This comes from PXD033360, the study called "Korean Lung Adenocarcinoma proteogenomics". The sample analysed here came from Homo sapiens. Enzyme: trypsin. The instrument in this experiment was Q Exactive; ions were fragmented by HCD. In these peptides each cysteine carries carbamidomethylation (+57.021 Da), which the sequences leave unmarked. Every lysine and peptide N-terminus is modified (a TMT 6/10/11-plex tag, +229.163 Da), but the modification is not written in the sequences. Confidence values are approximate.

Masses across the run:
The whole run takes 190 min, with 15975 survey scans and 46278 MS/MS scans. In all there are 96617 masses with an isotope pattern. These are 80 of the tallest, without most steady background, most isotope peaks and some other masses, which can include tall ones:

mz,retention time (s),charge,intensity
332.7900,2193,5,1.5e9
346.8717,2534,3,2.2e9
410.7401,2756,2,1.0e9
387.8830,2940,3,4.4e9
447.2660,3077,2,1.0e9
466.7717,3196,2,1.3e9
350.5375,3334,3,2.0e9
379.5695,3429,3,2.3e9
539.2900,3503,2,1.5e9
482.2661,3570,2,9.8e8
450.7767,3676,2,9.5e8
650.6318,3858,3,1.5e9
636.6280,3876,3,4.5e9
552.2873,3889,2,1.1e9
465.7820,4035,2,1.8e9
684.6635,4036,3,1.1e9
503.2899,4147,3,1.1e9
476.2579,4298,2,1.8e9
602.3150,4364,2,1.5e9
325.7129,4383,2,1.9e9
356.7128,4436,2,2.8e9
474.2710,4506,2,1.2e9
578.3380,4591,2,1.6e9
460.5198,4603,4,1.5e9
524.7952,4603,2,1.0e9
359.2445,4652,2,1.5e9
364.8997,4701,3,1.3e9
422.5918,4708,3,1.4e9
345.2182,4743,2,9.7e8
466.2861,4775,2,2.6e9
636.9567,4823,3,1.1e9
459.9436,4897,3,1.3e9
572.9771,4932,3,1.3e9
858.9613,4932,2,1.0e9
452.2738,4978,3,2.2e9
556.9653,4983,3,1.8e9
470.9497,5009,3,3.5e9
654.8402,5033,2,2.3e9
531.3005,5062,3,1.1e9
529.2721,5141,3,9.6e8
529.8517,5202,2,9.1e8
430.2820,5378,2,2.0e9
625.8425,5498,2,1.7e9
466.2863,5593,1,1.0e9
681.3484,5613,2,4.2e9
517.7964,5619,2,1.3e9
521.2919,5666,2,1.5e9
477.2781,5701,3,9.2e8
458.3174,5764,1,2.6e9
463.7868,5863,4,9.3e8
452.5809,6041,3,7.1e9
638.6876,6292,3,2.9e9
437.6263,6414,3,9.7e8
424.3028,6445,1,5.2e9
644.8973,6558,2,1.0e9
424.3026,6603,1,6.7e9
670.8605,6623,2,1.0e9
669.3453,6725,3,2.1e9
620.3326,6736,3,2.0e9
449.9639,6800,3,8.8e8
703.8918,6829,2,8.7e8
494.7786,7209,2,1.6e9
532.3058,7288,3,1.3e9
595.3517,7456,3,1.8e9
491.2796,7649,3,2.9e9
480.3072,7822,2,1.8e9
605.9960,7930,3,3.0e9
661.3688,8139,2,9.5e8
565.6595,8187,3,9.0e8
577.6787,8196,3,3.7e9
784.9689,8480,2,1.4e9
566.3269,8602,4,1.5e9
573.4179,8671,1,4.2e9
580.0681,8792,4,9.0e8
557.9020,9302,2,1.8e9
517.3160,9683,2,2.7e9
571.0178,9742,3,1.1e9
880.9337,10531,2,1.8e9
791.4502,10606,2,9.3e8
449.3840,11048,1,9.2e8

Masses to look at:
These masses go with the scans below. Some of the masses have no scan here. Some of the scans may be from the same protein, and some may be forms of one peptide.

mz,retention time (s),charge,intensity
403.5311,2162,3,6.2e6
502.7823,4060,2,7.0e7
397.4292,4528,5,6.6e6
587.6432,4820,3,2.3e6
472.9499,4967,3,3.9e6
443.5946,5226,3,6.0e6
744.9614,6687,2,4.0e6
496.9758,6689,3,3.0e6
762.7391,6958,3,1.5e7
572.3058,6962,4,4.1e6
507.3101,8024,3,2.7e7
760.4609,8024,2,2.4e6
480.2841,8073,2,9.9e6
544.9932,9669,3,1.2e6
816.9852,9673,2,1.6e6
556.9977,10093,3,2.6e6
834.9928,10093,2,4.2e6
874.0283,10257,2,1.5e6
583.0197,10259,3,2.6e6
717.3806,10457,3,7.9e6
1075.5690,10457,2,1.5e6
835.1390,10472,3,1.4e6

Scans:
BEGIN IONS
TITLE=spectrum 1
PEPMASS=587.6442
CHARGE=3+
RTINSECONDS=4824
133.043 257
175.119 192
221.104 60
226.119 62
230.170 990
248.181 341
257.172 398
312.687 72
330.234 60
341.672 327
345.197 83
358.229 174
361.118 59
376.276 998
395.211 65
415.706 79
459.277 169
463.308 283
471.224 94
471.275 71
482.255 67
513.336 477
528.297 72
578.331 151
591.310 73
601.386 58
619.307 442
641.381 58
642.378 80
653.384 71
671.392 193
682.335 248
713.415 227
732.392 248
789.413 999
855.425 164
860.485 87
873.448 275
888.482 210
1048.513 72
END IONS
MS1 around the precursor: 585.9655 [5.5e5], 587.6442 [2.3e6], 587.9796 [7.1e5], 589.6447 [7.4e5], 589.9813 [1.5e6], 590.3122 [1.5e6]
Peak assignments: 133.043 Imm-C(cam); 230.170 whole tag; 257.172 y2^2; 312.687 y3-H2O^2; 330.234 a1; 358.229 b1; 361.118 internal-CAE; 376.276 y1; 459.277 b2; 513.336 y2; 591.310 a3; 619.307 b3; 642.378 y3; 713.415 y4; 732.392 b4; 789.413 b5; 860.485 a6; 873.448 y5; 888.482 b6; 1048.513 b7
Interpretation: QTCLGVCAEHK
How sure: 0.99
From: Integrin beta-1 (ITGB1, P05556)

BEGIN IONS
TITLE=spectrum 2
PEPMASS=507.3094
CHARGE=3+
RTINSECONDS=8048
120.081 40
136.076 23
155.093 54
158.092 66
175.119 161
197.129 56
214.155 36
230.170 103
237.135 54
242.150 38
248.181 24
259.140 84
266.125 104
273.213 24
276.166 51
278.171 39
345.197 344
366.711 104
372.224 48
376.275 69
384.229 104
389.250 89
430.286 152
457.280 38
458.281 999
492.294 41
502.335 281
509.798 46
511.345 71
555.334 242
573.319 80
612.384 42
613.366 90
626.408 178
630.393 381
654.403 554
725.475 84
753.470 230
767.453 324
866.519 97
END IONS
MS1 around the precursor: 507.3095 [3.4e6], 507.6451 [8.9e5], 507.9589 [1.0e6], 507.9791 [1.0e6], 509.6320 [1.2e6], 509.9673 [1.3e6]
Peak assignments: 158.092 y1-NH3; 175.119 y1; 197.129 internal-PV; 214.155 internal-QL-CO; 230.170 whole tag; 237.135 internal-VH; 242.150 internal-QL; 259.140 y2-NH3; 266.125 internal-HQ; 276.166 y2; 345.197 b1; 372.224 y3-NH3; 384.229 y6^2; 389.250 y3; 430.286 a2; 458.281 b2; 492.294 internal-HQLL; 502.335 y4; 509.798 b7^2; 555.334 b3; 612.384 y5-H2O; 613.366 y5-NH3; 626.408 a4; 630.393 y5; 654.403 b4; 725.475 a5; 753.470 b5; 767.453 y6; 866.519 y7
Interpretation: DIPVVHQLLTR
How sure: 0.99
From: Glycylpeptide N-tetradecanoyltransferase 1 (NMT1, P30419)

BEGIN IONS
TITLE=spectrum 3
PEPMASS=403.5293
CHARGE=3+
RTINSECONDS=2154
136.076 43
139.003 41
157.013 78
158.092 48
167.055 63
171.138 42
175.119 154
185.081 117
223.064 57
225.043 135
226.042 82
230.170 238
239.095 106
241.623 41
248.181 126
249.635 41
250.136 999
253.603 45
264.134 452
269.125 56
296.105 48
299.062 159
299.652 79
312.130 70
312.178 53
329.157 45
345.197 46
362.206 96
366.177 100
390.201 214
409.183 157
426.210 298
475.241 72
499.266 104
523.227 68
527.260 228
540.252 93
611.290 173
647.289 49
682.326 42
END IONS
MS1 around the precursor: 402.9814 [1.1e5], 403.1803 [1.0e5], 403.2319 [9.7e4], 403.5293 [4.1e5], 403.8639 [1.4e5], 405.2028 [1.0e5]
Peak assignments: 158.092 y1-NH3; 175.119 y1; 230.170 whole tag; 264.134 b2^2; 299.652 b3^2; 312.130 y3-NH3; 329.157 y3; 362.206 a1; 390.201 b1; 409.183 y4-NH3; 426.210 y4; 499.266 a2; 523.227 y5-NH3; 527.260 b2; 540.252 y5; 611.290 y6; 682.326 y7
Interpretation: CHAANPN[Ammonia-loss]GR
How sure: 0.75
From: Fibrinogen beta chain (FGB, P02675), if the peptide is right

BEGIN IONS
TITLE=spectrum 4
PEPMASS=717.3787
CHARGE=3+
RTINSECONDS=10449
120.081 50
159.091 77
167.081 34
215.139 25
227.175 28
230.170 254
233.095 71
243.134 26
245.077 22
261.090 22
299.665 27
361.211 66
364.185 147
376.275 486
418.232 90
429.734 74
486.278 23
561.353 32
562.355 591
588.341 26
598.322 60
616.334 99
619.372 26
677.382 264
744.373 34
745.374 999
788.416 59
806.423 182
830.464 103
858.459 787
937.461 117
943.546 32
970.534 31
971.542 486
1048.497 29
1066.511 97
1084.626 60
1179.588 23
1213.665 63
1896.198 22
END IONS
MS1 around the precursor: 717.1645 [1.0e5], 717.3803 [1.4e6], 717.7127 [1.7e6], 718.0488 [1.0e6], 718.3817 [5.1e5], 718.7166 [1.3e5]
Peak assignments: 159.091 Imm-W; 215.139 internal-EL-CO; 227.175 internal-LL; 230.170 whole tag; 233.095 internal-EM-CO; 243.134 internal-EL; 245.077 internal-ED; 261.090 internal-EM; 361.211 b1; 376.275 y1; 418.232 b2; 562.355 y2; 588.341 a4; 598.322 b4-H2O; 616.334 b4; 677.382 y3; 745.374 b5; 788.416 y4-H2O; 806.423 y4; 830.464 a6; 858.459 b6; 937.461 y5; 943.546 a7; 971.542 b7; 1048.497 y6-H2O; 1066.511 y6; 1084.626 b8; 1179.588 y7; 1213.665 b9
Interpretation: MGPTELLIEMEDWK
How sure: 0.99
From: Fibrinogen beta chain (FGB, P02675)

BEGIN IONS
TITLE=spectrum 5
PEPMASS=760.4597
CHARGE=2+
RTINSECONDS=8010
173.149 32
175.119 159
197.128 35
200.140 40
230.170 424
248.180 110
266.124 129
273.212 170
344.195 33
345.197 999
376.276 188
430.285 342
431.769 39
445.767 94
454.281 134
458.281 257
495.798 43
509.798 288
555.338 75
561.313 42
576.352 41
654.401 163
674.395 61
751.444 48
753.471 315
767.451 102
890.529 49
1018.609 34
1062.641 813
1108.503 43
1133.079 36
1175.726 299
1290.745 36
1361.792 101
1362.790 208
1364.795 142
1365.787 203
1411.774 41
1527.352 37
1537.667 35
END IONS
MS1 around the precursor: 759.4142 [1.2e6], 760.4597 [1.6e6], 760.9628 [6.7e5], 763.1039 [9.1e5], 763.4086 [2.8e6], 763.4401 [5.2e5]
The same neutral mass as scan 2, in a different charge state. The peaks in common include scan 2's b1, b2, b3, b4, b5, b7^2, y1 and y6.
Peak assignments: 175.119 y1; 197.128 internal-PV; 230.170 whole tag; 266.124 internal-HQ; 345.197 b1; 430.285 a2; 445.767 b6^2; 458.281 b2; 509.798 b7^2; 555.338 b3; 561.313 internal-PVVHQ; 654.401 b4; 674.395 internal-PVVHQL; 753.471 b5; 767.451 y6; 890.529 b6; 1062.641 y9; 1175.726 y10
Interpretation: DIPVVHQLLTR
How sure: 0.99
From: Glycylpeptide N-tetradecanoyltransferase 1 (NMT1, P30419)

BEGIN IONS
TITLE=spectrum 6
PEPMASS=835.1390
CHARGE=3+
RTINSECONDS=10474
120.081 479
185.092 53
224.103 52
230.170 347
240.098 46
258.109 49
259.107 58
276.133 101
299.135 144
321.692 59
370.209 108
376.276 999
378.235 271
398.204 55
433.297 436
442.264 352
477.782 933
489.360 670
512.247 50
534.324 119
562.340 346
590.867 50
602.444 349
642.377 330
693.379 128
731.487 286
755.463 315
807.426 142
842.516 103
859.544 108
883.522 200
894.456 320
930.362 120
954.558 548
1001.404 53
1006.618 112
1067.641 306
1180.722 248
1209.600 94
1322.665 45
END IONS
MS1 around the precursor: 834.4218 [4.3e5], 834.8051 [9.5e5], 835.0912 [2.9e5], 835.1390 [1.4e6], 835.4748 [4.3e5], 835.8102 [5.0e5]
Peak assignments: 230.170 whole tag; 370.209 internal-GLQA; 376.276 y1; 433.297 y2; 562.340 y3; 642.377 b4; 693.379 y4; 755.463 b5; 807.426 y5; 883.522 b6; 894.456 y6; 954.558 b7; 1067.641 b8; 1180.722 b9; 1209.600 y9
Interpretation: LQNGLQALLISDLSNMEGK picked at isotope +1
How sure: 0.99
From: Nardilysin (NRDC, O43847)

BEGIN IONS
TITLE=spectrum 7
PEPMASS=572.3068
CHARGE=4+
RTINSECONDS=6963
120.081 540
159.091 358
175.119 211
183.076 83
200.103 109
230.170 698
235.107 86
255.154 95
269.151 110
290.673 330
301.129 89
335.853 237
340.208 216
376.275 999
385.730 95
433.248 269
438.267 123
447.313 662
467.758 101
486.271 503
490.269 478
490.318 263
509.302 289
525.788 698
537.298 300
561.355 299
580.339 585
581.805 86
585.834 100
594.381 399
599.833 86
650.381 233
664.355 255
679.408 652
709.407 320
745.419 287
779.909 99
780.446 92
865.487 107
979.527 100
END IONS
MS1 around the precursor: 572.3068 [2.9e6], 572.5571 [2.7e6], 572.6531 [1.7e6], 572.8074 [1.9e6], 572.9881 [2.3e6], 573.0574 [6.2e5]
Peak assignments: 120.081 Imm-F; 159.091 Imm-W; 200.103 internal-AQ; 230.170 whole tag; 255.154 b3^2; 290.673 b4^2; 301.129 internal-WN; 340.208 b5^2; 376.275 y1; 433.248 b6^2; 438.267 b2; 447.313 y2; 490.269 b7^2; 509.302 b3; 525.788 b8^2; 580.339 b4; 594.381 y3; 679.408 b5; 709.407 y4; 780.446 y5; 865.487 b6; 979.527 b7
Interpretation: AHAAVWNAQEAQADFAK
How sure: 0.98
From: AH receptor-interacting protein (AIP, O00170)

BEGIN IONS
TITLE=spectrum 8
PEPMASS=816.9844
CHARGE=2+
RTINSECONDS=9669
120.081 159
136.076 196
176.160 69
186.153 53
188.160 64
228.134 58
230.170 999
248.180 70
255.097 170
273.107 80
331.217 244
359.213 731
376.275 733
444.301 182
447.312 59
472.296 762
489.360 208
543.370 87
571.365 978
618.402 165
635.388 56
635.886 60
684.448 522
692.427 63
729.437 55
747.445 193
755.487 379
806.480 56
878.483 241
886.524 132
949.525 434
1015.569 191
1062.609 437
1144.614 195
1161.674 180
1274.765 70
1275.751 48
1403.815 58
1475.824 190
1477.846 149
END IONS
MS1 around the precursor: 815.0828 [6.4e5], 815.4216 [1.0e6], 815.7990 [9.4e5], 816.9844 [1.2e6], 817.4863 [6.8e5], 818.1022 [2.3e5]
Peak assignments: 230.170 whole tag; 331.217 a1; 359.213 b1; 376.275 y1; 444.301 a2; 472.296 b2; 489.360 y2; 543.370 a3; 571.365 b3; 618.402 y3; 684.448 b4; 729.437 y4-H2O; 747.445 y4; 755.487 b5; 878.483 y5; 886.524 b6; 949.525 y6; 1015.569 b7; 1062.609 y7; 1144.614 b8; 1161.674 y8; 1274.765 y9
Interpretation: ELVIAMEELK
How sure: 0.99
From: Exocyst complex component 6B (EXOC6B, Q9Y2D4)

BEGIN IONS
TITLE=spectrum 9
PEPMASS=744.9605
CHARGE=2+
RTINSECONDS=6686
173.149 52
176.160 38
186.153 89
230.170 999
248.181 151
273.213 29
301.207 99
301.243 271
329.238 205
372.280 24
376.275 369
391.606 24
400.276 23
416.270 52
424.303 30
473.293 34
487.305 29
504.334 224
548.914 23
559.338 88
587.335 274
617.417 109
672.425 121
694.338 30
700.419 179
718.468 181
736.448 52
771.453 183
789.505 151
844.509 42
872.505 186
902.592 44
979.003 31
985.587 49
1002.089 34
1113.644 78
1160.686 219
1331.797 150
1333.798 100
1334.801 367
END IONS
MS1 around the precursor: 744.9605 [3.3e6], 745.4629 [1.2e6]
Peak assignments: 230.170 whole tag; 301.243 a1; 329.238 b1; 376.275 y1; 416.270 b2; 473.293 b3; 487.305 y2-NH3; 504.334 y2; 559.338 a4; 587.335 b4; 617.417 y3; 672.425 a5; 700.419 b5; 718.468 y4; 736.448 prec-NH3^2; 771.453 b6; 789.505 y5; 844.509 a7; 872.505 b7; 902.592 y6; 985.587 b8; 1113.644 b9; 1160.686 y9
Interpretation: VSGNLATIQK
How sure: 0.99
From: Rho GTPase-activating protein 15 (ARHGAP15, Q53QZ3)

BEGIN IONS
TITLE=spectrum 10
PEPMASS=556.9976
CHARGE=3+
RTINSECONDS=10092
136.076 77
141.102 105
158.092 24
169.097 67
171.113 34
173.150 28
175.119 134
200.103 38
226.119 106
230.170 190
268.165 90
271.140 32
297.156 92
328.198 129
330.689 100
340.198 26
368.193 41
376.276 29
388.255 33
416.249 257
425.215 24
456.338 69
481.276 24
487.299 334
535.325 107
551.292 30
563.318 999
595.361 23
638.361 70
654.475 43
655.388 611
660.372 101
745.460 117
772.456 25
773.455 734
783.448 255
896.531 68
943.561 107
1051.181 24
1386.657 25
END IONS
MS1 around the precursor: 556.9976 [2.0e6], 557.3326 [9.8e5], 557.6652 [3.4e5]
Peak assignments: 141.102 internal-AP-CO; 158.092 y1-NH3; 169.097 internal-AP; 171.113 internal-LG; 175.119 y1; 200.103 internal-AGA; 226.119 internal-GAP; 230.170 whole tag; 271.140 internal-AGAA; 297.156 internal-GAPA; 328.198 y7^2; 368.193 internal-PAGAA; 388.255 a1; 416.249 b1; 481.276 internal-PAGAAL; 487.299 y5; 535.325 a2; 563.318 b2; 638.361 y7-NH3; 655.388 y7; 660.372 b3; 745.460 a4; 773.455 b4; 783.448 y9; 896.531 y10; 943.561 b6
Interpretation: WFPLLGAPAGAALR
How sure: 0.99
From: RAS protein activator like-3 (RASAL3, Q86YV0)

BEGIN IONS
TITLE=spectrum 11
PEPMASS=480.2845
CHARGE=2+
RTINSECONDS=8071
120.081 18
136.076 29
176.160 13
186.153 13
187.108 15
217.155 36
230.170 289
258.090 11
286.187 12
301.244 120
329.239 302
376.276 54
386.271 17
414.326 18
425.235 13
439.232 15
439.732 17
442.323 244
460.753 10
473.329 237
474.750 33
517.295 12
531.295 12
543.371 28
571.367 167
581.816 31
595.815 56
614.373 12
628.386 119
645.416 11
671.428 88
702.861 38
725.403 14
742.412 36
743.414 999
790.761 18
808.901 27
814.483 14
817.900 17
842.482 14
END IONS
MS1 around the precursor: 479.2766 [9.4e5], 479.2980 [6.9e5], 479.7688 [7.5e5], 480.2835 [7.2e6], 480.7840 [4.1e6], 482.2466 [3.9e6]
Peak assignments: 217.155 y2; 230.170 whole tag; 301.244 a1; 329.239 b1; 414.326 a2; 442.323 b2; 543.371 a3; 571.367 b3; 628.386 b4; 725.403 b5-H2O; 743.414 b5; 814.483 a6; 842.482 b6
Interpretation: VIEGDVV
How sure: 0.99
From: LIM and senescent cell antigen-like-containing domain protein 1 (LIMS1, P48059) (or a close relative)

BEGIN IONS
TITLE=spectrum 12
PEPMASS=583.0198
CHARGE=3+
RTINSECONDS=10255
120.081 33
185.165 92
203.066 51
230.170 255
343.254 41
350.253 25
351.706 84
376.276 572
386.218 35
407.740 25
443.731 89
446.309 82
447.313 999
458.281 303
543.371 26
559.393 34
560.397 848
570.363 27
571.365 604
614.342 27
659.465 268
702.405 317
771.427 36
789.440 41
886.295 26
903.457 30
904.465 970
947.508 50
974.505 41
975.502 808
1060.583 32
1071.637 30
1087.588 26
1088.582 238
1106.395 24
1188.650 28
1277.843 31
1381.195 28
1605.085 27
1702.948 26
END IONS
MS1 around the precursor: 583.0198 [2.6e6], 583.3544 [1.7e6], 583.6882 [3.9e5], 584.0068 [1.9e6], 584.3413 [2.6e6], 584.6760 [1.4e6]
Peak assignments: 203.066 internal-SD; 230.170 whole tag; 343.254 b1; 376.276 y1; 447.313 y2; 458.281 b2; 543.371 a3; 560.397 y3; 571.365 b3; 659.465 y4; 702.405 b4; 771.427 b5-H2O; 789.440 b5; 904.465 b6; 947.508 a7; 975.502 b7; 1060.583 a8; 1088.582 b8
Interpretation: LDLMSDALVLAK
How sure: 0.99
From: Glycylpeptide N-tetradecanoyltransferase 1 (NMT1, P30419)

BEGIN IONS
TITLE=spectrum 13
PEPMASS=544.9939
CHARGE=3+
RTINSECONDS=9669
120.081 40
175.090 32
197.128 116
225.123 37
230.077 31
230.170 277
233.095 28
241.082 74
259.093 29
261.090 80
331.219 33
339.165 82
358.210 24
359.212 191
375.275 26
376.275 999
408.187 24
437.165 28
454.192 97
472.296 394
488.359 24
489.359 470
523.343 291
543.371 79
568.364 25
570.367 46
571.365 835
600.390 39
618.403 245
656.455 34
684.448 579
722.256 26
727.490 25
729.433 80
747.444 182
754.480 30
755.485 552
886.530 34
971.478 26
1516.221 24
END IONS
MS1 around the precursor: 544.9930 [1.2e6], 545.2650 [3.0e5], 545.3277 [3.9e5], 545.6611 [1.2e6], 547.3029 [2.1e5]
Same neutral mass as scan 8, in a different charge state and at about the same time. The peaks in common include scan 8's b3, b4, b5, b6, y1, y2, y3 and y4.
Peak assignments: 230.170 whole tag; 233.095 internal-ME-CO; 241.082 internal-EE-H2O; 259.093 internal-EE; 261.090 internal-ME; 331.219 a1; 359.212 b1; 376.275 y1; 472.296 b2; 489.359 y2; 543.371 a3; 571.365 b3; 600.390 y3-H2O; 618.403 y3; 656.455 a4; 684.448 b4; 727.490 a5; 729.433 y4-H2O; 747.444 y4; 755.485 b5; 886.530 b6
Interpretation: ELVIAMEELK
How sure: 0.99
From: Exocyst complex component 6B (EXOC6B, Q9Y2D4)

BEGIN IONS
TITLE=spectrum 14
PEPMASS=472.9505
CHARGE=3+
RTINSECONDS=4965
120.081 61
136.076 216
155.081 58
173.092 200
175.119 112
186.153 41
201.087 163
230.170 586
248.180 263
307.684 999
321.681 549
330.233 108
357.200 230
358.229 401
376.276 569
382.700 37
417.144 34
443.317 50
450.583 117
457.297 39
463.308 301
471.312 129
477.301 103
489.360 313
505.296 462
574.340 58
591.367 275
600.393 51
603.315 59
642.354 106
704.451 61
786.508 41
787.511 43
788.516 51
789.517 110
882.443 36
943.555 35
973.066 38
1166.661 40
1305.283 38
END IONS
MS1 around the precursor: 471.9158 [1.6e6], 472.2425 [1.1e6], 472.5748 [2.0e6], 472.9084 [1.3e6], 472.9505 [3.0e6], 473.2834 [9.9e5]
Peak assignments: 120.081 Imm-F; 230.170 whole tag; 321.681 b3^2; 330.233 a1; 357.200 b4^2; 358.229 b1; 376.276 y1; 463.308 y2; 477.301 a2; 505.296 b2; 574.340 y3-NH3; 591.367 y3; 642.354 b3; 704.451 y4
Interpretation: QFHALQSK
How sure: 0.99
From: Neutrophil cytosol factor 4 (NCF4, Q15080)

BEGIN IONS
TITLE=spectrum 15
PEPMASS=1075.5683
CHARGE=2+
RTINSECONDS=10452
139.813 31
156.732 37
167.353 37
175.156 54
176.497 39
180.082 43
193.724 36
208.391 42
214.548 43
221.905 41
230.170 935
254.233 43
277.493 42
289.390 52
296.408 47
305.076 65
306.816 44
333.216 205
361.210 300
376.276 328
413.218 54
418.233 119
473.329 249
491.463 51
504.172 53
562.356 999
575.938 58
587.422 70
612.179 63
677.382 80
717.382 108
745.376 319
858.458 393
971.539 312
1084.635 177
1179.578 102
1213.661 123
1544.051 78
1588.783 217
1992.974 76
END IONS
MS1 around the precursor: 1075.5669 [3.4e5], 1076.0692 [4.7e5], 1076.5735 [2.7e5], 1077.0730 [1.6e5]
Same neutral mass as scan 4, in a different charge state and at about the same time. Shared peaks include that scan's b5, b6, b7, b8, b9, y1, y2 and y3.
Peak assignments: 230.170 whole tag; 333.216 a1; 361.210 b1; 376.276 y1; 418.233 b2; 562.356 y2; 677.382 y3; 717.382 a5; 745.376 b5; 858.458 b6; 971.539 b7; 1084.635 b8; 1213.661 b9; 1588.783 b12
Interpretation: MGPTELLIEMEDWK
How sure: 0.99
From: Fibrinogen beta chain (FGB, P02675)

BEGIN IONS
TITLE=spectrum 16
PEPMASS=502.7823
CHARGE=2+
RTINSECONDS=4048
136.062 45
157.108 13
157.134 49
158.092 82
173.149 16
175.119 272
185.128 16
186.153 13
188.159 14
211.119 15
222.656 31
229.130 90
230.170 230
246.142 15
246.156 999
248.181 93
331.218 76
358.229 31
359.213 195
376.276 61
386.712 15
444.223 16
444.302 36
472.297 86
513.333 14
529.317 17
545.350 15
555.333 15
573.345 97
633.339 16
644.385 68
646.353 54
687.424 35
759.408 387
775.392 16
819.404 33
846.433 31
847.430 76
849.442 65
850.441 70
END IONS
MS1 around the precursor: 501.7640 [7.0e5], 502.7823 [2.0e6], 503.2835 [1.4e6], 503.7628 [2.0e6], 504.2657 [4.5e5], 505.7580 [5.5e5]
Peak assignments: 157.108 y1-H2O; 158.092 y1-NH3; 175.119 y1; 229.130 y2-NH3; 230.170 whole tag; 246.156 y2; 331.218 a1; 359.213 b1; 444.302 a2; 472.297 b2; 545.350 a3; 555.333 b3-H2O; 573.345 b3; 644.385 b4; 646.353 y6; 759.408 b5
Interpretation: ELTADAR
How sure: 0.98
From: LIM and senescent cell antigen-like-containing domain protein 1 (LIMS1, P48059)

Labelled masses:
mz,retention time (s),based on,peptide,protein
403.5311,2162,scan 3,CHAANPN[Ammonia-loss]GR (uncertain),"FGB, if the peptide is right"
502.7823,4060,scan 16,ELTADAR,LIMS1
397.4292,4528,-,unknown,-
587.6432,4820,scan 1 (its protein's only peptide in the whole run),QTCLGVCAEHK,ITGB1 (rests on one peptide)
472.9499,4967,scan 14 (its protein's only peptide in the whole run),QFHALQSK,NCF4 (rests on one peptide)
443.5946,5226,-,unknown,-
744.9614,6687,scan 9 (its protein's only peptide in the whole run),VSGNLATIQK,ARHGAP15 (rests on one peptide)
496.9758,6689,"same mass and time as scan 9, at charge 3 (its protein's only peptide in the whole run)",VSGNLATIQK,ARHGAP15 (rests on one peptide)
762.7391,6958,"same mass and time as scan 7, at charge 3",AHAAVWNAQEAQADFAK,AIP
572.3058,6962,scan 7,AHAAVWNAQEAQADFAK,AIP
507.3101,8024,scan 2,DIPVVHQLLTR,NMT1
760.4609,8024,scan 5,DIPVVHQLLTR,NMT1
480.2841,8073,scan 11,VIEGDVV,LIMS1 (or a close relative)
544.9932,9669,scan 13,ELVIAMEELK,EXOC6B
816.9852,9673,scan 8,ELVIAMEELK,EXOC6B
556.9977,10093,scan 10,WFPLLGAPAGAALR,RASAL3
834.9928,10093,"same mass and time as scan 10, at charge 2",WFPLLGAPAGAALR,RASAL3
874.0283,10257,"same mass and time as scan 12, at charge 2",LDLMSDALVLAK,NMT1
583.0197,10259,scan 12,LDLMSDALVLAK,NMT1
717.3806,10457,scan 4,MGPTELLIEMEDWK,FGB
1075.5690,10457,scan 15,MGPTELLIEMEDWK,FGB
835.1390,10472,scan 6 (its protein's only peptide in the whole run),LQNGLQALLISDLSNMEGK picked at isotope +1,NRDC (rests on one peptide)

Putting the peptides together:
- Scans 2, 5 and 12: 2 peptides of Glycylpeptide N-tetradecanoyltransferase 1 (NMT1, P30419). These scans cover residues 345-355 and 432-443 of its 496 residues.
- Scans 11 and 16: 2 peptides of LIM and senescent cell antigen-like-containing domain protein 1 (LIMS1, P48059). These scans cover residues 167-173 and 258-264 of its 325 residues. 1 of the peptides could also come from a close relative.